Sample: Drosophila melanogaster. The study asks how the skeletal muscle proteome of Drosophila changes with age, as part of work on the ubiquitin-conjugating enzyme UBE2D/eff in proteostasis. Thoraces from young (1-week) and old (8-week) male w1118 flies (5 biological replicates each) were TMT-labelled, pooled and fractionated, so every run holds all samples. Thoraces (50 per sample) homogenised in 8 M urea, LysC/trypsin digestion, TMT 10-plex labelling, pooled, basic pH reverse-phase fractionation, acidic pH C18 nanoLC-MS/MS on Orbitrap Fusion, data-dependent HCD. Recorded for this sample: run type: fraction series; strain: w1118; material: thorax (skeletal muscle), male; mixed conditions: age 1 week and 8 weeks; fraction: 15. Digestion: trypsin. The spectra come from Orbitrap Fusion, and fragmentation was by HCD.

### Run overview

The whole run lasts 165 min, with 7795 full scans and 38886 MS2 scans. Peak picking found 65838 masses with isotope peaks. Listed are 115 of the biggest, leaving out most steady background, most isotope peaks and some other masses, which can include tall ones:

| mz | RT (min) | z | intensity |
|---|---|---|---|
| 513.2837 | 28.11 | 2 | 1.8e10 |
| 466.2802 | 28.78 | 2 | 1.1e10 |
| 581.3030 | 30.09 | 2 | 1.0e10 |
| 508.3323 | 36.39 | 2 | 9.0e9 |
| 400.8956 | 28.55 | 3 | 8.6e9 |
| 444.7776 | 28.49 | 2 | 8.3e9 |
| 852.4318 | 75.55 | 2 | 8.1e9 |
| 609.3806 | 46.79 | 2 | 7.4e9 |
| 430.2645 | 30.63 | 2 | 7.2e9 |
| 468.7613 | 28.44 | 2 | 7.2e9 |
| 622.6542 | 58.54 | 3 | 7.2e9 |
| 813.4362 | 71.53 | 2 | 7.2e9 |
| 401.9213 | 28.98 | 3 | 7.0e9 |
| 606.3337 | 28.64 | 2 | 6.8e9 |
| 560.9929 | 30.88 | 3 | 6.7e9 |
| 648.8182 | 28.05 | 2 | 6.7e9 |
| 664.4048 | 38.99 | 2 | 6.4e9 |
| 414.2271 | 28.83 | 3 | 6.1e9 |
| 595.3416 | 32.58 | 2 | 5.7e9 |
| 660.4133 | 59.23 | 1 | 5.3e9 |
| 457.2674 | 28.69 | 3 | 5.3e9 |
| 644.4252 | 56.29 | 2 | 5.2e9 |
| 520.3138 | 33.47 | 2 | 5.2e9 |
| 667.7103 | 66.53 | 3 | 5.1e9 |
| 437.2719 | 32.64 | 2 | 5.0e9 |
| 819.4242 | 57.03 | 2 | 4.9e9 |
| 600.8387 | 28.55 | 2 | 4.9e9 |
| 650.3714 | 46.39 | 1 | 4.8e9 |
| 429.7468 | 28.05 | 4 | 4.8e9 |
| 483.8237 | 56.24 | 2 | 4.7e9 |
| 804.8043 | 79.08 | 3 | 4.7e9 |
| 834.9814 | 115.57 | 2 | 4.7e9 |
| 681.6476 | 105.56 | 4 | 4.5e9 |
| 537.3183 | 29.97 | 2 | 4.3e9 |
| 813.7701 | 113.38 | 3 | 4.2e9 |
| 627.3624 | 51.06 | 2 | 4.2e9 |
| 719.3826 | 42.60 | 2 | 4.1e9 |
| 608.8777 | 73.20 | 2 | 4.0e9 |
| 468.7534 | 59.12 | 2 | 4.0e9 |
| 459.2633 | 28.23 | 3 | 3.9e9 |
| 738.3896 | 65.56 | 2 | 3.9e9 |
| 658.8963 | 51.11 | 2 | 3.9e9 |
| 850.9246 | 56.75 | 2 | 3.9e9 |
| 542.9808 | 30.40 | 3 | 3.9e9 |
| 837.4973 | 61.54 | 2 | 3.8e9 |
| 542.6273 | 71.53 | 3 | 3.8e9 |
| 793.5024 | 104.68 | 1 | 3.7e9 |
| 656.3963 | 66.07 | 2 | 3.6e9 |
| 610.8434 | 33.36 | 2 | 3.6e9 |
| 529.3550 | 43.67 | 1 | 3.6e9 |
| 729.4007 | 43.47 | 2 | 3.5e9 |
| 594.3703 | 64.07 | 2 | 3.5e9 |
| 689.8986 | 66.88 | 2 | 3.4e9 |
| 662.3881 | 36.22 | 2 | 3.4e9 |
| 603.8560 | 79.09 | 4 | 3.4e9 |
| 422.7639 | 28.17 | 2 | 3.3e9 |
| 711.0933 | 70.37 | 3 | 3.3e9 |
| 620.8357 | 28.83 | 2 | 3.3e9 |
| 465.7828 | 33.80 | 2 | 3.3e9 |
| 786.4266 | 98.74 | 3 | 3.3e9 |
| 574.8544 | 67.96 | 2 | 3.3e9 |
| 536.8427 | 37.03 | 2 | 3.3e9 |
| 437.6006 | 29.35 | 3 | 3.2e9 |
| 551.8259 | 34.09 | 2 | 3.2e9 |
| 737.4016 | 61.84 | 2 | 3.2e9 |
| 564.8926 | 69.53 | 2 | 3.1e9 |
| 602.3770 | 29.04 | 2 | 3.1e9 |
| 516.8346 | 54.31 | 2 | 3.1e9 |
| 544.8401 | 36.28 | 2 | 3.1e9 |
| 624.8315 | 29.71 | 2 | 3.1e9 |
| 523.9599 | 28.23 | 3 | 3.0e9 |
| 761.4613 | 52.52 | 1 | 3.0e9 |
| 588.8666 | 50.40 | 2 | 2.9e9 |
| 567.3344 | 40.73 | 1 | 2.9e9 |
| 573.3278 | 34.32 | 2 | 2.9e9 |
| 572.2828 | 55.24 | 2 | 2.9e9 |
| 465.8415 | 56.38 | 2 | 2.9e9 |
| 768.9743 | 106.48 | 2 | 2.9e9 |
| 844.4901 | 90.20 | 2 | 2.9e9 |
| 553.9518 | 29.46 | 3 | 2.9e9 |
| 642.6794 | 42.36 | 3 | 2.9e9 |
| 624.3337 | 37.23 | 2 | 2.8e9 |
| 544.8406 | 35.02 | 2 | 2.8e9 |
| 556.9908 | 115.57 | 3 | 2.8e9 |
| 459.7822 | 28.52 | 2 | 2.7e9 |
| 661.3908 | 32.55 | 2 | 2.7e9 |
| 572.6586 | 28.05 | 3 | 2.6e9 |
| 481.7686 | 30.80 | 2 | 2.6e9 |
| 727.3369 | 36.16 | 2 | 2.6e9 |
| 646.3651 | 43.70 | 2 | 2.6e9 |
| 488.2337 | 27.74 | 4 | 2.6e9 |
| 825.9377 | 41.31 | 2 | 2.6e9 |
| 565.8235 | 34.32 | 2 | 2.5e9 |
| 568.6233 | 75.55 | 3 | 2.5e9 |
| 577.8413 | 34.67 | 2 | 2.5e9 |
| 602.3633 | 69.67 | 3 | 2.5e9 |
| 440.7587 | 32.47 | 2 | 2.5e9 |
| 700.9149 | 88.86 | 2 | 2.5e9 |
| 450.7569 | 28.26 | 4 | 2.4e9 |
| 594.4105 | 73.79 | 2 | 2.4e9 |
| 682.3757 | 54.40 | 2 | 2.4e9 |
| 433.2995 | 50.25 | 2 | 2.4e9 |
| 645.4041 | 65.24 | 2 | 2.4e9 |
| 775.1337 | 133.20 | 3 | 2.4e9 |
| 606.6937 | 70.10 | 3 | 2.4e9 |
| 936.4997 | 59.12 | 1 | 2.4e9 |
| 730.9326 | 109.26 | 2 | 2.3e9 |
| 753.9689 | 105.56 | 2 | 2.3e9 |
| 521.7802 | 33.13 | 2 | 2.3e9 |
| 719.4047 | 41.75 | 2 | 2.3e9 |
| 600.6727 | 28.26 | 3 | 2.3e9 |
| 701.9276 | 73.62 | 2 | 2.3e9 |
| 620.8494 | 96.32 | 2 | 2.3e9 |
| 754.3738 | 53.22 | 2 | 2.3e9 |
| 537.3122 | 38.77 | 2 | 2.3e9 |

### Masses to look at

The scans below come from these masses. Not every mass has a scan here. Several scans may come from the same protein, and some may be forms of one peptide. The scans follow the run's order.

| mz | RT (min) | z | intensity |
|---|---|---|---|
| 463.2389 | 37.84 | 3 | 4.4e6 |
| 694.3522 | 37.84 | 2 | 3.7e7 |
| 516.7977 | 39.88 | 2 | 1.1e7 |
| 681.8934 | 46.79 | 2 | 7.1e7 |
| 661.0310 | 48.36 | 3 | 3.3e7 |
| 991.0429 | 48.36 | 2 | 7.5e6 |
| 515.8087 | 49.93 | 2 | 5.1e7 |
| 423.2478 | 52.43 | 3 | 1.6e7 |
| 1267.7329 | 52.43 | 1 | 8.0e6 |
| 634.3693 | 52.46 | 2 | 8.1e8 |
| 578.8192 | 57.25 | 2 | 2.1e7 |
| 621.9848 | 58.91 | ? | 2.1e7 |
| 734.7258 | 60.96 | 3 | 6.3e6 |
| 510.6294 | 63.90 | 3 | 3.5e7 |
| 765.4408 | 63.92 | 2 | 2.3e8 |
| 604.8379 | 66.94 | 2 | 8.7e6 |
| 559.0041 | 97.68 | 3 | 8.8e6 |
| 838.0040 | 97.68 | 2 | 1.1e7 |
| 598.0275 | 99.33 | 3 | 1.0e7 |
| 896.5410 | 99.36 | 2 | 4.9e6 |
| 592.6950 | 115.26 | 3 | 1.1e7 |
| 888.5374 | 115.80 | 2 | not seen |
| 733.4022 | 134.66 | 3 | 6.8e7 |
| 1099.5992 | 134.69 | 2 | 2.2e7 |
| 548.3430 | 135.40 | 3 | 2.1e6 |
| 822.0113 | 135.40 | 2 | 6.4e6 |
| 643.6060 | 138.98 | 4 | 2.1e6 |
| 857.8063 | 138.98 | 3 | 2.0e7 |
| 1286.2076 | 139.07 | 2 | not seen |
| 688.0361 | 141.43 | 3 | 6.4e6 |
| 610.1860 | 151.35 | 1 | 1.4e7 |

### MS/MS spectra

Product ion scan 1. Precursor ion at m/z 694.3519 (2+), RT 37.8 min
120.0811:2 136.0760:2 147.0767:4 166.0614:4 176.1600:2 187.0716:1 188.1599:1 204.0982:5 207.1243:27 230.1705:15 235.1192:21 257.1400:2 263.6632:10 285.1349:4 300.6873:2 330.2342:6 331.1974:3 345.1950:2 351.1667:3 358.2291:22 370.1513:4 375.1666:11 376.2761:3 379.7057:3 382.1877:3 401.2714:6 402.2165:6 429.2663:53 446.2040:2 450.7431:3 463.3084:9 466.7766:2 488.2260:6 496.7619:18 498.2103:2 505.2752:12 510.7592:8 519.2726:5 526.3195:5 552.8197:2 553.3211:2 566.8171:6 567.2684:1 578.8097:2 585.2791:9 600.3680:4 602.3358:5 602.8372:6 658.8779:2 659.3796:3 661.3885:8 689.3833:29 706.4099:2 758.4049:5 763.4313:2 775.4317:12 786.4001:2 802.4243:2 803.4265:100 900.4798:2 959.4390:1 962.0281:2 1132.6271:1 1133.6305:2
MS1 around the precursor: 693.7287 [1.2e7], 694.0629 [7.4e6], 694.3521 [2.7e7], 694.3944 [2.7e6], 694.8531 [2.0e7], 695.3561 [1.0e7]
Assignment: (+229.16)-QAPYNPHFGQ [near certain]
Peak assignments:
  803.43 b5
  429.27 b2
  689.38 b4
  207.12 internal PH-CO
  358.23 b1
  235.12 internal PH
  230.17 whole tag
  775.43 a5
  375.17 internal PYN
  585.28 y5
  510.76 b7-NH3 2+
  661.39 a4
  488.23 y4
  330.23 a1
  401.27 a2
  519.27 b7 2+
  204.10 y2
  526.32 b3
  285.13 internal HF
  147.08 y1
  382.19 internal PHF
  351.17 y3
  257.14 internal HF-CO
  900.48 b6
  136.08 imm Y
  446.20 internal APYN
  786.40 b5-NH3
  120.08 imm F
  187.07 y2-NH3
  959.44 y8

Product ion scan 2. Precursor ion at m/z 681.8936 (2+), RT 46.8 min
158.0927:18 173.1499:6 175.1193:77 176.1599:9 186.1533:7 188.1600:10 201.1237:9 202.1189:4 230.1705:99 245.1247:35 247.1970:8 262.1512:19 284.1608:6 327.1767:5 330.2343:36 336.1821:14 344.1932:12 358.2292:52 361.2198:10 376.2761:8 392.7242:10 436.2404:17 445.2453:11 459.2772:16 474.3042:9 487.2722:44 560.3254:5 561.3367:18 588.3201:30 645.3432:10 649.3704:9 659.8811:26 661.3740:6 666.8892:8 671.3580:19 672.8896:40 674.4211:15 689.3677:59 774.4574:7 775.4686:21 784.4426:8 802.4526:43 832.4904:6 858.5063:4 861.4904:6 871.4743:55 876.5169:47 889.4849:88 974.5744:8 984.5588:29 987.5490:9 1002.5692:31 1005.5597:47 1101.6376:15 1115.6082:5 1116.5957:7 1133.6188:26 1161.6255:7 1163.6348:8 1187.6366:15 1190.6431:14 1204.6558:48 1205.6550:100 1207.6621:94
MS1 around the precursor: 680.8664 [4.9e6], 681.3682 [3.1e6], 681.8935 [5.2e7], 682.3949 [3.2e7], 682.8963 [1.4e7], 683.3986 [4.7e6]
Assignment: (+229.16)-QETTLSLVSR [near certain]
Peak assignments:
  230.17 whole tag
  889.48 b6
  175.12 y1
  689.37 b4
  871.47 b6-H2O
  358.23 b1
  1005.56 y9
  876.52 y8
  487.27 b2
  802.45 b5
  672.89 precursor-H2O 2+
  330.23 a1
  245.12 y2-NH3
  1002.57 b7
  588.32 b3
  984.56 b7-H2O
  775.47 y7
  671.36 b4-H2O
  262.15 y2
  158.09 y1-NH3
  561.34 y5
  459.28 a2
  1101.64 b8
  674.42 y6
  344.19 y3-NH3
  361.22 y3
  474.30 y4
  201.12 internal LS
  987.55 y9-H2O
  784.44 b5-H2O
  974.57 a7
  774.46 a5
  861.49 a6
  661.37 a4
  560.33 a3
  858.51 y8-H2O

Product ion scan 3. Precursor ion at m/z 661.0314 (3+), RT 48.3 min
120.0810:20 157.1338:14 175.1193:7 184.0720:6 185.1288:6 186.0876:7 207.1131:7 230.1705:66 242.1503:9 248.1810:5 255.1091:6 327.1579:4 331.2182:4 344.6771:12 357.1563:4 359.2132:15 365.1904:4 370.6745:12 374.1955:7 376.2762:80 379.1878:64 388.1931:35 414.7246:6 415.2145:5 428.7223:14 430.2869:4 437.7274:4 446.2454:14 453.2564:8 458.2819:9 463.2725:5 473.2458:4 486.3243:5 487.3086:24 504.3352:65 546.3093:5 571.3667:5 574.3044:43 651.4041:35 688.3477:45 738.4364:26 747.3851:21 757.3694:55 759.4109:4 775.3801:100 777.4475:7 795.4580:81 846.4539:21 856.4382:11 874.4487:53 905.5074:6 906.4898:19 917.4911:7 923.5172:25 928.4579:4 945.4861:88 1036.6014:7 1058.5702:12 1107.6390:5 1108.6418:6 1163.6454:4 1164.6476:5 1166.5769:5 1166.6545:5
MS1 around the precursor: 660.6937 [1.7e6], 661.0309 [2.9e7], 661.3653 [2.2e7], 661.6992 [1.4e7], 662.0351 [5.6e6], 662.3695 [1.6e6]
Assignment: (+229.16)-ESQNSVAIQGSFQK(+229.16) [near certain]
Peak assignments:
  775.38 b5
  945.49 b7
  795.46 y5
  376.28 y1
  230.17 whole tag
  504.34 y2
  757.37 b5-H2O
  874.45 b6
  688.35 b4
  574.30 b3
  651.40 y3
  738.44 y4
  923.52 y6
  487.31 y2-NH3
  846.45 a6
  747.39 a5
  120.08 imm F
  906.49 y6-NH3
  359.21 b1
  446.25 b2
  157.13 internal AI-CO
  1058.57 b8
  856.44 b6-H2O
  242.15 internal IQ
  453.26 y6-H2O 2+
  917.49 a7
  186.09 internal QG
  777.45 y5-H2O
  1036.60 y7
  1108.64 y8 isotope
  905.51 y6-H2O
  185.13 internal AI
  486.32 y2-H2O
  546.31 a3
  1107.64 y8
  331.22 a1
  928.46 b7-NH3

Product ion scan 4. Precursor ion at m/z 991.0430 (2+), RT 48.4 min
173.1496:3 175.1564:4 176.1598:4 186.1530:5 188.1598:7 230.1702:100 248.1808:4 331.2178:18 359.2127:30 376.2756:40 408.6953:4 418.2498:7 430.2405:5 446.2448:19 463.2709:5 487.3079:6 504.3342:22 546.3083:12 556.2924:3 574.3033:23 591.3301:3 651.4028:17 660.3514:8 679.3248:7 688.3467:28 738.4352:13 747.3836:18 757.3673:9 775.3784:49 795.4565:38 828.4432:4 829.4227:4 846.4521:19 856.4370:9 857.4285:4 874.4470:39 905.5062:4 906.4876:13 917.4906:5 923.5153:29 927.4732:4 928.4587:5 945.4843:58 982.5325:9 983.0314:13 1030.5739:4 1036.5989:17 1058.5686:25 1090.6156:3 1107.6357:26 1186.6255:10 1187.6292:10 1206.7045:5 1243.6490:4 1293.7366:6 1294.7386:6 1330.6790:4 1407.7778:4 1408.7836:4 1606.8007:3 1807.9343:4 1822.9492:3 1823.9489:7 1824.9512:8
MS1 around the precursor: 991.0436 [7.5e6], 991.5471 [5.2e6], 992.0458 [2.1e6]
Same neutral mass as scan 3, in a different charge state and at about the same time. The peaks in common include that scan's y1, y2, y3, y4, y5, y6, y7 and y8.
Assignment: (+229.16)-ESQNSVAIQGSFQK(+229.16) [near certain]
Peak assignments:
  230.17 whole tag
  945.48 b7
  775.38 b5
  376.28 y1
  874.45 b6
  795.46 y5
  359.21 b1
  923.52 y6
  688.35 b4
  1107.64 y8
  1058.57 b8
  574.30 b3
  504.33 y2
  446.24 b2
  846.45 a6
  331.22 a1
  747.38 a5
  1036.60 y7
  651.40 y3
  983.03 precursor-NH3 2+ isotope
  906.49 y6-NH3
  738.44 y4
  546.31 a3
  1187.63 b9 isotope
  1186.63 b9
  757.37 b5-H2O
  856.44 b6-H2O
  982.53 precursor-NH3 2+
  660.35 a4
  418.25 a2
  1294.74 y10 isotope
  1293.74 y10
  487.31 y2-NH3
  928.46 b7-NH3
  1206.70 y9
  917.49 a7
  1408.78 y11 isotope
  905.51 y6-H2O
  1030.57 a8
  1407.78 y11
  1330.68 b11
  927.47 b7-H2O
  857.43 b6-NH3
  1243.65 b10
  1090.62 y8-NH3
  556.29 b3-H2O

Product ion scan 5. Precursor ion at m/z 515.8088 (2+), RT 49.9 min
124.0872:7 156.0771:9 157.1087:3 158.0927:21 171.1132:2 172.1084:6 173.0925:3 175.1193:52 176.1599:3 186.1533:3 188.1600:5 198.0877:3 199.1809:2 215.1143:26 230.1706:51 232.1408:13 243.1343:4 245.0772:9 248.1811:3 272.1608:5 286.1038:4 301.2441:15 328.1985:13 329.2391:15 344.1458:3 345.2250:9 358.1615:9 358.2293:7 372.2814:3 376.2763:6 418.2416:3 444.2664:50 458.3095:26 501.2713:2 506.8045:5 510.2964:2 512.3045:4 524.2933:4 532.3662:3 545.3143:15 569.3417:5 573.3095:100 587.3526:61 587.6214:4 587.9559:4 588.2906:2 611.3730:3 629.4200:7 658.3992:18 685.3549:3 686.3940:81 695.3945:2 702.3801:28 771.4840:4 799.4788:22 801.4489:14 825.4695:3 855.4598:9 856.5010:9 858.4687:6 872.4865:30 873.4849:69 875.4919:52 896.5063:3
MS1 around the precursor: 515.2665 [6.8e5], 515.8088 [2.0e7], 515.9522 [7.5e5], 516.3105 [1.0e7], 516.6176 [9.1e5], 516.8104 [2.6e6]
Assignment: (+229.16)-VDEIIGR [near certain]
Peak assignments:
  573.31 b3
  686.39 b4
  587.35 y5
  175.12 y1
  230.17 whole tag
  444.27 b2
  702.38 y6
  458.31 y4
  215.11 y2-NH3
  799.48 b5
  158.09 y1-NH3
  658.40 a4
  301.24 a1
  545.31 a3
  329.24 b1
  328.20 y3-NH3
  232.14 y2
  358.16 internal DEI
  245.08 internal DE
  345.23 y3
  856.50 b6
  506.80 precursor-H2O 2+
  569.34 y5-H2O
  771.48 a5
  243.13 internal EI
  685.35 y6-NH3
  157.11 y1-H2O
  171.11 internal IG

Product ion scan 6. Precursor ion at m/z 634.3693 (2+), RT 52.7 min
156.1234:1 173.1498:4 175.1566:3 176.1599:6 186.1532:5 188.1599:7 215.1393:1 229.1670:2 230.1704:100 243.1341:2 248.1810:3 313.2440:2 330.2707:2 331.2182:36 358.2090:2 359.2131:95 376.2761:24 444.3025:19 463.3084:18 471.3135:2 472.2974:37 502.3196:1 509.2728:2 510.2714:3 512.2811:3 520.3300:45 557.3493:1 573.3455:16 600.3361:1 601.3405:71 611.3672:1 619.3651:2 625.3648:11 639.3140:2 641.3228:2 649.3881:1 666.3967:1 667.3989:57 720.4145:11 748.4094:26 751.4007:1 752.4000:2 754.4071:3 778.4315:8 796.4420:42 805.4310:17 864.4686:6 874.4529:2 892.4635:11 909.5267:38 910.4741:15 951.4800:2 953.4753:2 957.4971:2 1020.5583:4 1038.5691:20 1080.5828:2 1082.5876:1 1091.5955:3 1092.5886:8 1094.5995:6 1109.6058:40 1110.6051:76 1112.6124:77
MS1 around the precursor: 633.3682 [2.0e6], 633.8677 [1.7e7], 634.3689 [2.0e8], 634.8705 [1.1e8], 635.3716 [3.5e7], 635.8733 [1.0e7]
Assignment: (+229.16)-EIEFGSK(+229.16) [near certain]
Peak assignments:
  230.17 whole tag
  359.21 b1
  601.34 b3
  667.40 y4
  520.33 y3
  796.44 y5
  909.53 y6
  472.30 b2
  331.22 a1
  748.41 b4
  376.28 y1
  444.30 a2
  463.31 y2
  805.43 b5
  573.35 a3
  892.46 b6
  625.36 precursor-H2O 2+
  720.41 a4
  778.43 y5-H2O
  864.47 a6
  243.13 internal IE
  874.45 b6-H2O
  215.14 internal IE-CO
  649.39 y4-H2O
  502.32 y3-H2O

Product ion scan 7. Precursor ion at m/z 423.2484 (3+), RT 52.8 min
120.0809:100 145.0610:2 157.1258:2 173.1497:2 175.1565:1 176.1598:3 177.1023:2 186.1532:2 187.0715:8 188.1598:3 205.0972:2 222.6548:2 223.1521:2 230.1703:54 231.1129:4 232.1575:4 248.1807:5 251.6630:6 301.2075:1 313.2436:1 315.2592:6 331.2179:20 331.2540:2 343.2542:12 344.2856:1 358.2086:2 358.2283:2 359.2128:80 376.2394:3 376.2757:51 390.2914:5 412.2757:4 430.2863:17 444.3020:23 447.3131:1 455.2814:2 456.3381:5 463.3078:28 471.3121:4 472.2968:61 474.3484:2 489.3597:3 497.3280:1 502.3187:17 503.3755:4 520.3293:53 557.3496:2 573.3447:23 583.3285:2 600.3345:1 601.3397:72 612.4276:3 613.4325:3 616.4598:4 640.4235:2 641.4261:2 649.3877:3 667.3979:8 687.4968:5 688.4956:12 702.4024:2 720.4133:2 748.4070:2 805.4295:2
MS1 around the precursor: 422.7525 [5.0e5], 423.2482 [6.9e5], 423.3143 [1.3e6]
Same neutral mass as scan 6, at another charge and at about the same time. Recurring here: that scan's b2, b3, b4, b5, y1, y2, y3 and y4.
Assignment: (+229.16)-EIEFGSK(+229.16) [near certain]
Peak assignments:
  120.08 imm F
  359.21 b1
  601.34 b3
  472.30 b2
  230.17 whole tag
  520.33 y3
  376.28 y1
  463.31 y2
  444.30 a2
  573.34 a3
  331.22 a1
  502.32 y3-H2O
  667.40 y4
  251.66 y3-H2O 2+
  232.16 y2 2+
  649.39 y4-H2O
  720.41 a4
  748.41 b4
  177.10 internal FG-CO
  583.33 b3-H2O
  205.10 internal FG
  805.43 b5
  145.06 internal GS
  223.15 y2-H2O 2+

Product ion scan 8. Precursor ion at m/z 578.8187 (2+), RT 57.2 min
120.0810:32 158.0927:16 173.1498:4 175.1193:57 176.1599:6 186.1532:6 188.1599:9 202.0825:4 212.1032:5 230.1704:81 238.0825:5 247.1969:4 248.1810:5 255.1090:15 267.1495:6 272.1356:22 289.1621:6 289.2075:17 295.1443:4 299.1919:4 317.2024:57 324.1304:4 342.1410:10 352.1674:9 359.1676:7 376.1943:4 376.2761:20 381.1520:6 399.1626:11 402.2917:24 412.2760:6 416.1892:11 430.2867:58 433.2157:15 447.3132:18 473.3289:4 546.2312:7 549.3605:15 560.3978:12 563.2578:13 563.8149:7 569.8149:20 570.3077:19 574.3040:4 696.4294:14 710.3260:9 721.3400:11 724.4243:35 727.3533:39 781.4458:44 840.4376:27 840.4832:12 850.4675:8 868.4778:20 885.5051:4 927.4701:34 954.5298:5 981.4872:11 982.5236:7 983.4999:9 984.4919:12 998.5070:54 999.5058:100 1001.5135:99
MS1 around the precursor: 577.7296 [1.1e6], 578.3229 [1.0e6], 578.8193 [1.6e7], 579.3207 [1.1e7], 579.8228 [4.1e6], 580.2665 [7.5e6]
Assignment: (+229.16)-SIFFGSNR [near certain]
Peak assignments:
  230.17 whole tag
  430.29 b2
  175.12 y1
  317.20 b1
  781.45 b5
  727.35 y6
  724.42 b4
  120.08 imm F
  840.44 y7
  402.29 a2
  272.14 y2-NH3
  868.48 b6
  569.81 precursor-H2O 2+
  570.31 precursor-NH3 2+
  289.21 a1
  158.09 y1-NH3
  549.36 a3
  433.22 y4
  696.43 a4
  563.26 y5-NH3
  840.48 a6
  416.19 y4-NH3
  352.17 internal FFG
  710.33 y6-NH3
  850.47 b6-H2O
  982.52 b7
  359.17 y3-NH3
  289.16 y2
  267.15 internal FF-CO
  412.28 b2-H2O
  954.53 a7
  295.14 internal FF
  202.08 internal SN
  376.19 y3

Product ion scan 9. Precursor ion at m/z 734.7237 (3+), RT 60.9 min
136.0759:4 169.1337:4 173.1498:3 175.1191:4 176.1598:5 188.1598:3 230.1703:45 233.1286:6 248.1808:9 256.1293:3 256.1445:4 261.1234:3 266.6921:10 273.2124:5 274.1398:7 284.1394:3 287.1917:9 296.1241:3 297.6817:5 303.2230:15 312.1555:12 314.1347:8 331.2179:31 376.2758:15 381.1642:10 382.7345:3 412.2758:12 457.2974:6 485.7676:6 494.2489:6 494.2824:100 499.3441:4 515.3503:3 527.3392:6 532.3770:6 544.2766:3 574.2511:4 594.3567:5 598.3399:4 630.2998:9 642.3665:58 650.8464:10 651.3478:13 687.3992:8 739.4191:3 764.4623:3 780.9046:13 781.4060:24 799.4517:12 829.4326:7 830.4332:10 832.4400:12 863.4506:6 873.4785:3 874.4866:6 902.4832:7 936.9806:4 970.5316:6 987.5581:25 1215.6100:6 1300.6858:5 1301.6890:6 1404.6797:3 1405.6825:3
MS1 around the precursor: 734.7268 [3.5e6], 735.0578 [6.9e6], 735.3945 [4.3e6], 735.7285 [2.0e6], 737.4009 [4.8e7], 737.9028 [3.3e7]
Assignment: (+229.16)-TPVDPYPTDPWGDRK(+229.16) [near certain]
Peak assignments:
  494.28 y6 2+
  642.37 b4
  230.17 whole tag
  331.22 b1
  987.56 y6
  781.41 y11 2+ isotope
  303.22 a1
  376.28 y1
  780.90 y11 2+
  651.35 y9 2+ isotope
  312.16 internal PVD
  266.69 y2 2+
  650.85 y9 2+
  687.40 y4-NH3
  314.13 internal PTD
  902.48 b6
  970.53 y6-NH3
  233.13 internal PY-CO
  1215.61 b9
  532.38 y2
  1301.69 y9 isotope
  527.34 b3
  485.77 y6-NH3 2+
  874.49 a6
  1300.69 y9
  136.08 imm Y
  574.25 internal PYPTD
  499.34 a3
  256.14 internal PW-CO
  261.12 internal PY
  873.48 y5-NH3
  284.14 internal PW
  739.42 b5
  296.12 internal PTD-H2O
  515.35 y2-NH3

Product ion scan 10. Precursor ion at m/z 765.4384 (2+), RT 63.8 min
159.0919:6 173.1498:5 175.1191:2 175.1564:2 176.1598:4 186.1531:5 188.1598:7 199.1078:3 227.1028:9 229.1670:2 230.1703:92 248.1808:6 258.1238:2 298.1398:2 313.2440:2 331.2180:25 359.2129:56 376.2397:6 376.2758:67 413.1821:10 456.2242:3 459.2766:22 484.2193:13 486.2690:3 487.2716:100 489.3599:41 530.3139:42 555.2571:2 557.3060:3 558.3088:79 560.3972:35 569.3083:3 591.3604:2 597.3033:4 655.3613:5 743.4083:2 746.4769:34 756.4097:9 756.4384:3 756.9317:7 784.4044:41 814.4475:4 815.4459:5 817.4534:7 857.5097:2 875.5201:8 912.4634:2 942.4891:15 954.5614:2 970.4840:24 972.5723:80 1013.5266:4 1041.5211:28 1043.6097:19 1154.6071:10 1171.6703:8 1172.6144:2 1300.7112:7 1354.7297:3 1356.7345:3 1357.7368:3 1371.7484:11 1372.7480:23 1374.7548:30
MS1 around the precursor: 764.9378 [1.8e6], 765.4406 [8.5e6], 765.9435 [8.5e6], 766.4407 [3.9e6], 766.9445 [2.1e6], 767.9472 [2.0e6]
Assignment: (+229.16)-EQAPEWALK(+229.16) [near certain]
Peak assignments:
  487.27 b2
  230.17 whole tag
  972.57 y6
  558.31 b3
  376.28 y1
  359.21 b1
  530.31 a3
  489.36 y2
  784.40 b5
  560.40 y3
  746.48 y4
  1041.52 b7
  331.22 a1
  970.48 b6
  459.28 a2
  1043.61 y7
  942.49 a6
  484.22 internal APEW
  413.18 internal PEW
  1154.61 b8
  756.41 a5
  227.10 internal PE
  1171.67 y8
  875.52 y5
  756.93 precursor-NH3 2+
  159.09 imm W
  655.36 b4
  597.30 internal PEWAL
  1013.53 a7
  756.44 precursor-H2O 2+
  199.11 internal PE-CO
  857.51 y5-H2O
  298.14 internal APE
  954.56 y6-H2O
  258.12 internal WA

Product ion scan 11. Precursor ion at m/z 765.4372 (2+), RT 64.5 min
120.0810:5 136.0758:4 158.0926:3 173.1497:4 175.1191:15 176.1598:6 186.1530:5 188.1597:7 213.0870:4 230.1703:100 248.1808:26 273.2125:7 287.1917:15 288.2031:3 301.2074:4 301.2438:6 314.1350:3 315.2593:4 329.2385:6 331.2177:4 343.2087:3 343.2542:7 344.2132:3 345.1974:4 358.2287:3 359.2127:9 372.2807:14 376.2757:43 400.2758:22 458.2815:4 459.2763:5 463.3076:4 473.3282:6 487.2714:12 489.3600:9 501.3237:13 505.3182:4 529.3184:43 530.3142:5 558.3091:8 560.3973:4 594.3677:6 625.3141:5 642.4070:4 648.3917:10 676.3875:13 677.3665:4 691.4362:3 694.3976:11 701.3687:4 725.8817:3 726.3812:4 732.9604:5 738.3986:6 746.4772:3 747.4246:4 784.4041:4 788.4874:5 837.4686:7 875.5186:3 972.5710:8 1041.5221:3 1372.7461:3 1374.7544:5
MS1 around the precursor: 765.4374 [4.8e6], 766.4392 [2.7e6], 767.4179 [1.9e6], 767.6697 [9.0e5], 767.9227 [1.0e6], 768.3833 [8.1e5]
The same precursor as scan 10. Recurring here: that scan's b5, b7, y1, y2, y3, y4, y5 and y6.
Assignment: (+229.16)-EQAPEWALK(+229.16) [near certain]
Peak assignments:
  230.17 whole tag
  376.28 y1
  487.27 b2
  359.21 b1
  489.36 y2
  972.57 y6
  558.31 b3
  530.31 a3
  459.28 a2
  331.22 a1
  784.40 b5
  560.40 y3
  746.48 y4
  1041.52 b7
  875.52 y5

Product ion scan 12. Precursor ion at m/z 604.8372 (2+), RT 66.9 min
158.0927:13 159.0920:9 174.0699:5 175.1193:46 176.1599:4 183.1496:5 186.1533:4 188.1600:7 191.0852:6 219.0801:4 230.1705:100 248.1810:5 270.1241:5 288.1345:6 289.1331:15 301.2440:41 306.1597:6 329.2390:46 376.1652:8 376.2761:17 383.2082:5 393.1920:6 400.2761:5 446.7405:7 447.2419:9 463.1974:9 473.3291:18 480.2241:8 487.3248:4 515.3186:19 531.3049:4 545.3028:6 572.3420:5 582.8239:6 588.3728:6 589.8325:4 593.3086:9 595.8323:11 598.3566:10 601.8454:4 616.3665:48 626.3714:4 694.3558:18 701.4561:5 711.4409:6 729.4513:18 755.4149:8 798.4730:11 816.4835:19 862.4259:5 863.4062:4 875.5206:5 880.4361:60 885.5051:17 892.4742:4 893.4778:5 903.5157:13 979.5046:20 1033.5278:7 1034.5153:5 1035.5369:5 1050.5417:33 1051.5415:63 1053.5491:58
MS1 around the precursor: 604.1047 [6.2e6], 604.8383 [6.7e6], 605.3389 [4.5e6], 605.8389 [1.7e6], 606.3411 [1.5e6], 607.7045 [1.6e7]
Assignment: (+229.16)-VWTISSMR [near certain]
Peak assignments:
  230.17 whole tag
  880.44 y7
  616.37 b3
  175.12 y1
  329.24 b1
  301.24 a1
  816.48 b5
  515.32 b2
  694.36 y6
  729.45 b4
  885.51 b6-H2O
  289.13 y2-NH3
  903.52 b6
  158.09 y1-NH3
  595.83 precursor-H2O 2+
  798.47 b5-H2O
  598.36 b3-H2O
  593.31 y5
  159.09 imm W
  463.20 y4-NH3
  480.22 y4
  376.17 y3-NH3
  288.13 internal WT
  306.16 y2
  588.37 a3
  711.44 b4-H2O
  393.19 y3
  191.09 internal SM-CO
  270.12 internal WT-H2O
  862.43 y7-H2O
  701.46 a4
  875.52 a6
  219.08 internal SM
  863.41 y7-NH3
  487.32 a2

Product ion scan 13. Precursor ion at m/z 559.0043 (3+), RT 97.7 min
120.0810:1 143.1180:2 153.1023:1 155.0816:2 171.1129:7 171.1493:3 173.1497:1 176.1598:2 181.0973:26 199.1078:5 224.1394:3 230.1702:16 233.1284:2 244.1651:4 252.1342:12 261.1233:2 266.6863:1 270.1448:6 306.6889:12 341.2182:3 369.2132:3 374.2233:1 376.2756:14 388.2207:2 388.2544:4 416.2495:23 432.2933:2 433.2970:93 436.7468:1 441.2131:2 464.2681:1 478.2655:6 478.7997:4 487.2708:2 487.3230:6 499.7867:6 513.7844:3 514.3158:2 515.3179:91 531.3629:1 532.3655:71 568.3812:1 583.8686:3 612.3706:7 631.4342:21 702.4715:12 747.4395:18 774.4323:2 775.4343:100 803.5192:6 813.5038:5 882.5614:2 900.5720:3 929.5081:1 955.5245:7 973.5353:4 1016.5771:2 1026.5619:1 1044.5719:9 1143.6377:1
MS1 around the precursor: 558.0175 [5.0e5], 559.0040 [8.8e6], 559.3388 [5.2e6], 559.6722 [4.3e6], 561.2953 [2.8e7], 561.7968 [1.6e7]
Assignment: (+229.16)-WVPYPTAVVGK(+229.16) [near certain]
Peak assignments:
  775.43 b4
  433.30 y2
  515.32 b2
  532.37 y3
  181.10 internal PT-H2O
  416.25 b1
  631.43 y4
  747.44 a4
  230.17 whole tag
  376.28 y1
  702.47 y5
  252.13 internal PTA-H2O
  1044.57 b7
  171.11 internal AV
  955.52 b6-H2O
  612.37 b3
  803.52 y6
  487.32 a2
  270.14 internal PTA
  199.11 internal PT
  973.54 b6
  388.25 a1
  900.57 y7
  369.21 internal PTAV
  143.12 internal AV-CO
  233.13 internal PY-CO
  261.12 internal PY
  1016.58 a7
  882.56 y7-H2O
  1026.56 b7-H2O
  266.69 y3 2+
  1143.64 b8

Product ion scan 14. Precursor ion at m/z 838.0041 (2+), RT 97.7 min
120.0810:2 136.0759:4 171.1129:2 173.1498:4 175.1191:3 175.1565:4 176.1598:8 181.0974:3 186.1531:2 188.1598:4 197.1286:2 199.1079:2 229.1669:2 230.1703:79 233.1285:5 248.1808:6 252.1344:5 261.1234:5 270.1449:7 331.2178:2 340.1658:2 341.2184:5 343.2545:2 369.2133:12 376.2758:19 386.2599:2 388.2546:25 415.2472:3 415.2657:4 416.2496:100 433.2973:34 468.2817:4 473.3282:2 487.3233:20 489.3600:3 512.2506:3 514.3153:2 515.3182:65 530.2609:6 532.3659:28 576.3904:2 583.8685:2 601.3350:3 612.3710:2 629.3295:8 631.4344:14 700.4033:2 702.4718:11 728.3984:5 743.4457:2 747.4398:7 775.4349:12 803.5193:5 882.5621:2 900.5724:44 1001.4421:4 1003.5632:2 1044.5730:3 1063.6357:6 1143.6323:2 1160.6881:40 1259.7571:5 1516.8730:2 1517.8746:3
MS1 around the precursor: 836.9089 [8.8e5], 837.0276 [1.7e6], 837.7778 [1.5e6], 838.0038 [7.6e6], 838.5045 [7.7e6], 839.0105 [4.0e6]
Same neutral mass as scan 13, at another charge and at about the same time. Recurring here: that scan's b8, y1, y2, y3, y4, y5, y6 and y7.
Assignment: (+229.16)-WVPYPTAVVGK(+229.16) [near certain]
Peak assignments:
  416.25 b1
  230.17 whole tag
  515.32 b2
  900.57 y7
  1160.69 y9
  433.30 y2
  532.37 y3
  388.25 a1
  487.32 a2
  376.28 y1
  631.43 y4
  369.21 internal PTAV
  775.43 b4
  702.47 y5
  629.33 internal PYPTAV
  270.14 internal PTA
  747.44 a4
  1063.64 y8
  530.26 internal PYPTA
  1259.76 y10
  261.12 internal PY
  233.13 internal PY-CO
  252.13 internal PTA-H2O
  803.52 y6
  468.28 internal PTAVV
  136.08 imm Y
  1044.57 b7
  181.10 internal PT-H2O
  612.37 b3
  199.11 internal PT
  197.13 internal VP
  882.56 y7-H2O
  171.11 internal AV
  1143.63 b8

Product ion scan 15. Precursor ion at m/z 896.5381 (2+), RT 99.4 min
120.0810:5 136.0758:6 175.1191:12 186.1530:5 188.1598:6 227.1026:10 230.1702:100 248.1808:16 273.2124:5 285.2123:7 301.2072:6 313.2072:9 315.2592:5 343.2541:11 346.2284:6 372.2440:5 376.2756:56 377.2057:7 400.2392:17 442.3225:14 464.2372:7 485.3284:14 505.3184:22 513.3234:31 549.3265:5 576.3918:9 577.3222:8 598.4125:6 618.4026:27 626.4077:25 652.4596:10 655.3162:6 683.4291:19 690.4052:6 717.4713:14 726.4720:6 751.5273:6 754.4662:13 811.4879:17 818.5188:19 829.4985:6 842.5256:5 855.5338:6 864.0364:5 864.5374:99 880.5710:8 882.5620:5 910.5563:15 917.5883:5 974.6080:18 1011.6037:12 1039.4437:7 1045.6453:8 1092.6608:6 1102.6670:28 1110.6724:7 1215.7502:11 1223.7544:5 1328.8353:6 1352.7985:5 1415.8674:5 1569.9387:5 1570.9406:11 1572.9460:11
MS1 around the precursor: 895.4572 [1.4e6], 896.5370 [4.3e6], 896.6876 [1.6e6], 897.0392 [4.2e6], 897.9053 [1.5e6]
Assignment: (+229.16)-M(+15.99)SLLGAGVTVLEK(+229.16) [near certain]
Peak assignments:
  230.17 whole tag
  864.54 precursor-CH4SO 2+
  376.28 y1
  513.32 b3-CH4SO
  1102.67 y9
  618.40 y3
  626.41 b4-CH4SO
  505.32 y2
  818.52 y5
  683.43 b5-CH4SO
  974.61 y7
  400.24 b2-CH4SO
  811.49 b7-CH4SO
  910.56 b8-CH4SO
  717.47 y4
  754.47 b6-CH4SO
  1011.60 b9-CH4SO
  1215.75 y10
  1045.65 y8
  577.32 b3
  464.24 b2
  1110.67 b10-CH4SO
  377.21 b1
  1328.84 y11
  690.41 b4
  1352.80 b12-CH4SO
  917.59 y6
  1415.87 y12
  1223.75 b11-CH4SO
  549.33 a3

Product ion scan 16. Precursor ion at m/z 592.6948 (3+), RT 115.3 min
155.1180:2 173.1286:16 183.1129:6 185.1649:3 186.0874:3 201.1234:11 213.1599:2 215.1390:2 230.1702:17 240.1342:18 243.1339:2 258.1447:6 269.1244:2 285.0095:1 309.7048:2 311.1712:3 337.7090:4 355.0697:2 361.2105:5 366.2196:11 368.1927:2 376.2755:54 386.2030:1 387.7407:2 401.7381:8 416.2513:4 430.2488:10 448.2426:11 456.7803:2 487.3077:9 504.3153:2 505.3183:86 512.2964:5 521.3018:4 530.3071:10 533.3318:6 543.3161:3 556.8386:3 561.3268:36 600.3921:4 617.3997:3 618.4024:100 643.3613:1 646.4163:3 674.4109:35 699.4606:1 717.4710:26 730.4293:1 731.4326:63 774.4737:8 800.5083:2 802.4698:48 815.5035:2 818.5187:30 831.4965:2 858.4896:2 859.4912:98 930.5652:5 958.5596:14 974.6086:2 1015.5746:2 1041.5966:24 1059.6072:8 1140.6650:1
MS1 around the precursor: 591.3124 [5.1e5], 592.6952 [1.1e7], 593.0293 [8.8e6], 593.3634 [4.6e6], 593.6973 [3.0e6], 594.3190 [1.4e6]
Compared with scan 15, the neutral mass is about 16.00 Da lighter. Recurring here: scan 15's y1, y2, y3, y4, y5 and y7. Moved by the same mass: scan 15's b1 to 361.21, b2 to 448.24, b3 to 561.33, b4 to 674.41.
Assignment: (+229.16)-MSLLGAGVTVLEK(+229.16) [near certain]
Peak assignments:
  618.40 y3
  859.49 b7
  505.32 y2
  731.43 b5
  376.28 y1
  802.47 b6
  561.33 b3
  674.41 b4
  818.52 y5
  717.47 y4
  1041.60 b9-H2O
  240.13 internal GVT-H2O
  230.17 whole tag
  173.13 internal SL-CO
  958.56 b8
  201.12 internal SL
  448.24 b2
  487.31 y2-H2O
  774.47 a6
  1059.61 b9
  258.14 internal GVT
  533.33 a3
  183.11 internal SL-H2O
  930.57 a8
  361.21 b1
  600.39 y3-H2O
  185.16 internal VL-CO
  646.42 a4
  543.32 b3-H2O
  186.09 internal GAG
  215.14 internal LE-CO
  831.50 a7
  243.13 internal LE
  309.70 y3 2+
  800.51 y5-H2O
  213.16 internal VL
  974.61 y7
  699.46 y4-H2O
  1140.67 b10-H2O

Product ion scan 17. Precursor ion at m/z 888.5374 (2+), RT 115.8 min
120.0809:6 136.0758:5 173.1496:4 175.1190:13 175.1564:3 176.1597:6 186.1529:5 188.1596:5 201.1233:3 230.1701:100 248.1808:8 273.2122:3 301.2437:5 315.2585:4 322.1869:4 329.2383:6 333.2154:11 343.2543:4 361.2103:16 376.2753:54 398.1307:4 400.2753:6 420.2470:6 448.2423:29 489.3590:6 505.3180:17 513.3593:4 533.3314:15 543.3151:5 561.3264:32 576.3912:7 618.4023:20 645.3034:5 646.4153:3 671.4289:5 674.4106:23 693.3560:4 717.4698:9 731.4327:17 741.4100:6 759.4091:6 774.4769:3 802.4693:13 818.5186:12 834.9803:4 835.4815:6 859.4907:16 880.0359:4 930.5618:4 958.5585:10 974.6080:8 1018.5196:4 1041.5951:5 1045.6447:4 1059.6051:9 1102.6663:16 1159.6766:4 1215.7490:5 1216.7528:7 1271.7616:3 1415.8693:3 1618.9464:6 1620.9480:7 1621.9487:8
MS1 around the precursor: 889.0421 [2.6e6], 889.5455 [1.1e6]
The same neutral mass as scan 16, in a different charge state. Shared peaks include that scan's b8, b9, y1, y2, y3, y4, y5 and y7.
Assignment: (+229.16)-MSLLGAGVTVLEK(+229.16) [near certain]
Peak assignments:
  230.17 whole tag
  376.28 y1
  561.33 b3
  448.24 b2
  674.41 b4
  618.40 y3
  731.43 b5
  505.32 y2
  859.49 b7
  1102.67 y9
  361.21 b1
  533.33 a3
  802.47 b6
  818.52 y5
  333.22 a1
  958.56 b8
  717.47 y4
  1059.61 b9
  974.61 y7
  1216.75 y10 isotope
  420.25 a2
  1215.75 y10
  543.32 b3-H2O
  1041.60 b9-H2O
  1045.64 y8
  930.56 a8
  201.12 internal SL
  1271.76 b11
  646.42 a4
  774.48 a6
  1415.87 y12

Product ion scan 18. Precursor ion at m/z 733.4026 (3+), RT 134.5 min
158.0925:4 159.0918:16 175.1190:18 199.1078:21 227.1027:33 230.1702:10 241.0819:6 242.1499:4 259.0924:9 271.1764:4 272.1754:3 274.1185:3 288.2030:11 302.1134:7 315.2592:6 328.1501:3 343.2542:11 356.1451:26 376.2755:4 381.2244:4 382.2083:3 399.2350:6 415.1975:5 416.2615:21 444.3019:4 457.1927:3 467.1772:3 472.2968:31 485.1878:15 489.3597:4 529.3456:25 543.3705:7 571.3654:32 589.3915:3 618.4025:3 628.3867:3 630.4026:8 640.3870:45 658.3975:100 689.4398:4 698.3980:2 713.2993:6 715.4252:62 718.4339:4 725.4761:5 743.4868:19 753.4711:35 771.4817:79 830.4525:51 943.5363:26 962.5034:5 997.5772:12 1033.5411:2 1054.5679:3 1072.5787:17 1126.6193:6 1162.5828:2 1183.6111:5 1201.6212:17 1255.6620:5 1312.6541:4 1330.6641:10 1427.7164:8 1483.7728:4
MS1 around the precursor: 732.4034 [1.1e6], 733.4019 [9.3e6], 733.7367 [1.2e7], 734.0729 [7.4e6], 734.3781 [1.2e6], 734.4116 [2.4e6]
Assignment: (+229.16)-IEVSLPEEELDWIQLR [near certain]
Peak assignments:
  658.40 b4
  771.48 b5
  715.43 y5
  830.45 y6
  640.39 b4-H2O
  753.47 b5-H2O
  227.10 internal PE
  571.37 b3
  472.30 b2
  356.15 internal PEE
  943.54 y7
  529.35 y4
  416.26 y3
  199.11 internal PE-CO
  743.49 a5
  175.12 y1
  1201.62 y9
  1072.58 y8
  159.09 imm W
  485.19 internal PEEE
  997.58 b7
  343.25 b1
  288.20 y2
  230.17 whole tag
  1330.66 y10
  259.09 internal EE
  630.40 a4
  1427.72 y11
  302.11 internal DW
  543.37 a3
  713.30 internal PEEELD
  399.24 y3-NH3
  241.08 internal EE-H2O
  315.26 a1
  1126.62 b8
  415.20 internal LDW
  1255.66 b9
  1183.61 y9-H2O
  1312.65 y10-H2O
  242.15 internal IQ
  158.09 y1-NH3
  444.30 a2
  271.18 y2-NH3
  1483.77 b11
  274.12 internal DW-CO
  1054.57 y8-H2O
  698.40 y5-NH3
Apparently also in the isolation window: (+229.16)-FLVEEDAEAM(+15.99)MAELK(+229.16), charge 3, m/z 734.04; its peaks: y1 376.28, y2 489.36, b3 589.39, y3 618.40, y4 689.44, b4 718.43, b6 962.50, b7 1033.54, b8 1162.58

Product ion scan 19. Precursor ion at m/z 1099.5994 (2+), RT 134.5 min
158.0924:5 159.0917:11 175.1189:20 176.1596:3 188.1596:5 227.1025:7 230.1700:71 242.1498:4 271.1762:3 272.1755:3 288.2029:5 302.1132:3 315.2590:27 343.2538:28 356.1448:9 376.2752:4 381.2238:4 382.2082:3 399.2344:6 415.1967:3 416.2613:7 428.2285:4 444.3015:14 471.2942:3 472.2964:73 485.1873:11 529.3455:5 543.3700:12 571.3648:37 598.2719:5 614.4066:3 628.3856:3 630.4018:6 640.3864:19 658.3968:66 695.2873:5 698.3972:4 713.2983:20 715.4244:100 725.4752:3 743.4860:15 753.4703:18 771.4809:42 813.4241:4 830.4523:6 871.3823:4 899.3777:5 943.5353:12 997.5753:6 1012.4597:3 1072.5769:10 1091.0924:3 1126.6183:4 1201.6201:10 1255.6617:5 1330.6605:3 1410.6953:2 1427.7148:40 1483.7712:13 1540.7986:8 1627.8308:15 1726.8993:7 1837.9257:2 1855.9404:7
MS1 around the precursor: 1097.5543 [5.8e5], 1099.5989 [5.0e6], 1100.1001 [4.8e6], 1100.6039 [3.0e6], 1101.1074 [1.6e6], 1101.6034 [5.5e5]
The same neutral mass as scan 18, in a different charge state and at about the same time. The peaks in common include scan 18's y4, y5, y6, y7, y8, y9, y10 and y11.
Assignment: (+229.16)-IEVSLPEEELDWIQLR [near certain]
Peak assignments:
  715.42 y5
  472.30 b2
  230.17 whole tag
  658.40 b4
  771.48 b5
  1427.71 y11
  571.36 b3
  343.25 b1
  315.26 a1
  713.30 internal PEEELD
  175.12 y1
  640.39 b4-H2O
  753.47 b5-H2O
  1627.83 y13
  743.49 a5
  444.30 a2
  1483.77 b11
  543.37 a3
  943.54 y7
  485.19 internal PEEE
  159.09 imm W
  1201.62 y9
  1072.58 y8
  356.14 internal PEE
  1540.80 y12
  1855.94 y15
  1726.90 y14
  227.10 internal PE
  416.26 y3
  630.40 a4
  997.58 b7
  830.45 y6
  399.23 y3-NH3
  288.20 y2
  529.35 y4
  1255.66 b9
  598.27 internal PEEEL
  158.09 y1-NH3
  1126.62 b8
  698.40 y5-NH3
  428.23 internal WIQ
  242.15 internal IQ
  813.42 y6-NH3
  302.11 internal DW
  271.18 y2-NH3
  415.20 internal LDW
  1330.66 y10
  1091.09 precursor-NH3 2+
  1410.70 y11-NH3
  1837.93 y15-H2O

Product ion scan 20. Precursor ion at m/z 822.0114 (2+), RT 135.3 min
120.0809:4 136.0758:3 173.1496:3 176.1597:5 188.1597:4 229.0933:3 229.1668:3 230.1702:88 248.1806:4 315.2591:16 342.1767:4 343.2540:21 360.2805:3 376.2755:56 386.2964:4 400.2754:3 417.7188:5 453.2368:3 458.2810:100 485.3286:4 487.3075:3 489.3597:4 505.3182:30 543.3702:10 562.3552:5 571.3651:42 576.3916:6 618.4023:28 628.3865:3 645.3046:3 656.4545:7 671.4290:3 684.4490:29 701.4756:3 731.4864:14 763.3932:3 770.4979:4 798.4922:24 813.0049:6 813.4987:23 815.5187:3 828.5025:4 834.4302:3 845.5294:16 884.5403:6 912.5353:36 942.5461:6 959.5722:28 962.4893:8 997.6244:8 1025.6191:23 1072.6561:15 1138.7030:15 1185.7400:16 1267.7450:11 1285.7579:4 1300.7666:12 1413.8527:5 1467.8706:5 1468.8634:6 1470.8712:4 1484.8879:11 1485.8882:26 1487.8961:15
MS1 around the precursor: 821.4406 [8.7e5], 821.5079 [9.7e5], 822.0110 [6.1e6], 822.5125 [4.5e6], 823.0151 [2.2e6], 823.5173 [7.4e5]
Assignment: (+229.16)-ILVGGENLLEK(+229.16) [near certain]
Peak assignments:
  230.17 whole tag
  376.28 y1
  912.54 b7
  505.32 y2
  618.40 y3
  798.49 b6
  813.50 precursor-NH3 2+
  1025.62 b8
  343.25 b1
  845.53 y5
  315.26 a1
  1138.70 b9
  731.49 y4
  1300.77 y10
  1267.75 b10
  997.62 a8
  884.54 a7
  813.00 precursor-H2O 2+
  770.50 a6
  828.50 y5-NH3
  487.31 y2-H2O

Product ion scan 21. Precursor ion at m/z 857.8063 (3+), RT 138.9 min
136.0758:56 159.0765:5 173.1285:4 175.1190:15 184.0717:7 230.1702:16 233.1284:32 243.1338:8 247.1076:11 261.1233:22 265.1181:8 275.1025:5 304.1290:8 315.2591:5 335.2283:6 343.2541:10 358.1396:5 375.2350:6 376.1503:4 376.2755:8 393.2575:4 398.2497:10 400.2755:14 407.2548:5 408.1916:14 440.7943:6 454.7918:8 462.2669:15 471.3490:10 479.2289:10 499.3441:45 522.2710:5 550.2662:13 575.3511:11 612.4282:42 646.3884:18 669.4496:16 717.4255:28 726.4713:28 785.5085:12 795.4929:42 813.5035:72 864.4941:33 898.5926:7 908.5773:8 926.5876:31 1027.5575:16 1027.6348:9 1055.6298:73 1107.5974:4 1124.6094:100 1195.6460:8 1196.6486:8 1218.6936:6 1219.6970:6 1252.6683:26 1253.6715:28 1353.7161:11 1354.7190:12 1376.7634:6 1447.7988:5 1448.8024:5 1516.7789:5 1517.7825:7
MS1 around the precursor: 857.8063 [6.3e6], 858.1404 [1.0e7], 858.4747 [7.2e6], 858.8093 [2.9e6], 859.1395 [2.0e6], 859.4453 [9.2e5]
Assignment: (+229.16)-IGVIGGSLEYTGAPYFAAISSIR [near certain]
Peak assignments:
  1124.61 y10
  1055.63 b9
  813.50 b7
  136.08 imm Y
  499.34 b3
  795.49 b7-H2O
  612.43 b4
  864.49 y8
  233.13 internal PY-CO
  926.59 b8
  1253.67 y12 isotope
  726.47 b6
  717.43 y7
  1252.67 y12
  261.12 internal PY
  646.39 y6
  230.17 whole tag
  1027.56 y9
  669.45 b5
  175.12 y1
  462.27 y4
  400.28 b2
  408.19 internal PYF
  550.27 internal PYFAA
  1354.72 y13 isotope
  785.51 a7
  575.35 y5
  247.11 internal YT-H2O
  1353.72 y13
  479.23 internal APYF
  343.25 b1
  471.35 a3
  1027.63 a9
  1196.65 y11 isotope
  243.13 internal LE
  1195.65 y11
  265.12 internal YT
  908.58 b8-H2O
  898.59 a8
  1517.78 y14 isotope
  375.24 y3
  1219.70 b10 isotope
  1218.69 b10
  1376.76 b12
  159.08 internal TG
  1448.80 b13 isotope
  1516.78 y14
  1447.80 b13
  315.26 a1

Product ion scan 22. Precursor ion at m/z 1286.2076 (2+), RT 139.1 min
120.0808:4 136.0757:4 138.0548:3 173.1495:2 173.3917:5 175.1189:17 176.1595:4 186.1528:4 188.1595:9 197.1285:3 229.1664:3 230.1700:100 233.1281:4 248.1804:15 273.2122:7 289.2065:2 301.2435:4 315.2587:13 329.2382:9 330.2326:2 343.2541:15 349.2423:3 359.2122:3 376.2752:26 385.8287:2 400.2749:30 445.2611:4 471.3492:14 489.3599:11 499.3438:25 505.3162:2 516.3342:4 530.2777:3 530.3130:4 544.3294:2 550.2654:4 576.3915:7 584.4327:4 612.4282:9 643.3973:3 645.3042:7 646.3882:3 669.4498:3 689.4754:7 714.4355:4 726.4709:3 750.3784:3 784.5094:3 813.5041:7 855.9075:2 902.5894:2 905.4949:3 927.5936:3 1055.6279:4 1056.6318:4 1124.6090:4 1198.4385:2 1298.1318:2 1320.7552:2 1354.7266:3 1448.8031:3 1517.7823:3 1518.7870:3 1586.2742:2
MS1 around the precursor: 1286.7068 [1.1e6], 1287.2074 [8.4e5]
Same neutral mass as scan 21, in a different charge state and at about the same time. The peaks in common include scan 21's b4, b5, b6, b7, b9, y1, y6 and y10.
Assignment: (+229.16)-IGVIGGSLEYTGAPYFAAISSIR [near certain]
Peak assignments:
  230.17 whole tag
  400.27 b2
  499.34 b3
  175.12 y1
  343.25 b1
  471.35 a3
  315.26 a1
  612.43 b4
  813.50 b7
  550.27 internal PYFAA
  1124.61 y10
  136.08 imm Y
  584.43 a4
  1056.63 b9 isotope
  120.08 imm F
  1055.63 b9
  669.45 b5
  750.38 y14-NH3 2+
  646.39 y6
  726.47 b6

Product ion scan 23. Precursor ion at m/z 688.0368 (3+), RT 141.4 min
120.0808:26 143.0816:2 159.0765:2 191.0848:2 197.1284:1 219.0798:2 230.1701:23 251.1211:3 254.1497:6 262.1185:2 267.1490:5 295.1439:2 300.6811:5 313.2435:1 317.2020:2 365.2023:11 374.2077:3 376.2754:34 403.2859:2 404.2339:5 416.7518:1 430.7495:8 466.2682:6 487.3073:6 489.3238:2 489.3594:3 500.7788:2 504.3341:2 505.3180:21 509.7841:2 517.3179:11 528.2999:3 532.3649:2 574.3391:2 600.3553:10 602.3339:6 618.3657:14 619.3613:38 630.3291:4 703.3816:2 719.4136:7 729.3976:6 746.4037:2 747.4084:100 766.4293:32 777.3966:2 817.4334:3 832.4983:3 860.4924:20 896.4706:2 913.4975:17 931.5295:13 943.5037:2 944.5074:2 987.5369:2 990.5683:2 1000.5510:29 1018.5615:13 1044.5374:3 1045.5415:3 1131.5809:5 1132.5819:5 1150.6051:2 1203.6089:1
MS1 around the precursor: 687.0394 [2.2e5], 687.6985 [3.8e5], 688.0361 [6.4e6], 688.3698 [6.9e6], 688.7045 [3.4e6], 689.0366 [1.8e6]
Assignment: (+229.16)-SSLTEIASMFFNEK(+229.16) [near certain]
Peak assignments:
  747.41 b5
  619.36 y3
  376.28 y1
  766.43 y4
  1000.55 b8-H2O
  120.08 imm F
  230.17 whole tag
  505.32 y2
  860.49 b6
  913.50 y5
  618.37 b4
  1018.56 b8
  931.53 b7
  517.32 b3
  600.36 b4-H2O
  719.41 a5
  729.40 b5-H2O
  602.33 y3-NH3
  487.31 y2-H2O
  404.23 b2
  267.15 internal FF-CO
  832.50 a6
  1045.54 y6 isotope
  1044.54 y6
  219.08 internal SM
  896.47 y5-NH3
  317.20 b1
  191.08 internal SM-CO
  489.32 a3
  990.57 a8
  262.12 internal FN
  159.08 internal AS
  295.14 internal FF

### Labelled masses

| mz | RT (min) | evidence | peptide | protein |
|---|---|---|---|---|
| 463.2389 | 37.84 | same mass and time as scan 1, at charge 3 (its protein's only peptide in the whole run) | (+229.16)-QAPYNPHFGQ | IP17896p (A2RVH6) (rests on one peptide) |
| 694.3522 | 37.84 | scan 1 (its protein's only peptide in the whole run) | (+229.16)-QAPYNPHFGQ | IP17896p (A2RVH6) (rests on one peptide) |
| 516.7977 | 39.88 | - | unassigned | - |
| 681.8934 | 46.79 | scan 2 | (+229.16)-QETTLSLVSR | ergic53 |
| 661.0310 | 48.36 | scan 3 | (+229.16)-ESQNSVAIQGSFQK(+229.16) | FI18814p1 (Q8IM93) |
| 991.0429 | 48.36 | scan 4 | (+229.16)-ESQNSVAIQGSFQK(+229.16) | FI18814p1 (Q8IM93) |
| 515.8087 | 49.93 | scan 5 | (+229.16)-VDEIIGR | ergic53 |
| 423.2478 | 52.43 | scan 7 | (+229.16)-EIEFGSK(+229.16) | RpS7 |
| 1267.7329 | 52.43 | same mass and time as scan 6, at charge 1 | (+229.16)-EIEFGSK(+229.16) | RpS7 |
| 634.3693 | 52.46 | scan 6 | (+229.16)-EIEFGSK(+229.16) | RpS7 |
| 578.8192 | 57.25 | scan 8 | (+229.16)-SIFFGSNR | FI18814p1 (Q8IM93) |
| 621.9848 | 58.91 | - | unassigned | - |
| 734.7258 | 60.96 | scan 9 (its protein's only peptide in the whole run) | (+229.16)-TPVDPYPTDPWGDRK(+229.16) | Acph-1 (rests on one peptide) |
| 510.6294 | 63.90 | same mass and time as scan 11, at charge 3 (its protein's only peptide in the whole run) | (+229.16)-EQAPEWALK(+229.16) | HL01515p (Q9VM11) (rests on one peptide) |
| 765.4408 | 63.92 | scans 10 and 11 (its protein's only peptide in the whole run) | (+229.16)-EQAPEWALK(+229.16) | HL01515p (Q9VM11) (rests on one peptide) |
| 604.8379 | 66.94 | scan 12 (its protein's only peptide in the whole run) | (+229.16)-VWTISSMR | beta'COP (rests on one peptide) |
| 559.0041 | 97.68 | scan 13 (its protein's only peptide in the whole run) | (+229.16)-WVPYPTAVVGK(+229.16) | meigo (rests on one peptide) |
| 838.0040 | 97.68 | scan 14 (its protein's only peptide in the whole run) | (+229.16)-WVPYPTAVVGK(+229.16) | meigo (rests on one peptide) |
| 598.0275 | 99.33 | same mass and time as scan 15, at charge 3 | (+229.16)-M(+15.99)SLLGAGVTVLEK(+229.16) | Naxd |
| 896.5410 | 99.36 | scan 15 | (+229.16)-M(+15.99)SLLGAGVTVLEK(+229.16) | Naxd |
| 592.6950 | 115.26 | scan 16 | (+229.16)-MSLLGAGVTVLEK(+229.16) | Naxd |
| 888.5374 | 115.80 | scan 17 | (+229.16)-MSLLGAGVTVLEK(+229.16) | Naxd |
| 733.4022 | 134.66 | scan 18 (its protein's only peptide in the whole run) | (+229.16)-IEVSLPEEELDWIQLR | RE16337p (Q9VXH4) (rests on one peptide) |
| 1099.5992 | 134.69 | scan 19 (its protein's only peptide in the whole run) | (+229.16)-IEVSLPEEELDWIQLR | RE16337p (Q9VXH4) (rests on one peptide) |
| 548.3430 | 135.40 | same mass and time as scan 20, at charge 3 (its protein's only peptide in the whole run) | (+229.16)-ILVGGENLLEK(+229.16) | Klp64D (rests on one peptide) |
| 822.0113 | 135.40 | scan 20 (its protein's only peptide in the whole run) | (+229.16)-ILVGGENLLEK(+229.16) | Klp64D (rests on one peptide) |
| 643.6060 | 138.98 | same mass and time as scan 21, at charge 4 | (+229.16)-IGVIGGSLEYTGAPYFAAISSIR | Naxd |
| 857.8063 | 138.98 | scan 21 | (+229.16)-IGVIGGSLEYTGAPYFAAISSIR | Naxd |
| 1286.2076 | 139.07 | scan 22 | (+229.16)-IGVIGGSLEYTGAPYFAAISSIR | Naxd |
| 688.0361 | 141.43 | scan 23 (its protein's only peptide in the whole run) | (+229.16)-SSLTEIASMFFNEK(+229.16) | Uncharacterized protein, isoform A (Q9VK42) (rests on one peptide) |
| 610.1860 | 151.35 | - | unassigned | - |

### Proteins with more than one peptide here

- Scans 2 and 5: 2 peptides of Ergic53, isoform A (ergic53, Q9V3A8). These scans cover residues 340-356 of its 512 residues.
- Scans 3, 4 and 8: 2 peptides of FI18814p1 (Dmel\CG32017, Q8IM93). These scans cover residues 213-226 and 347-354 of its 482 residues.
- Scans 15, 16, 17, 21 and 22: 2 peptides of ATP-dependent (S)-NAD(P)H-hydrate dehydratase (Naxd, Q9VVW8). These scans cover residues 37-59 and 186-198 of its 300 residues.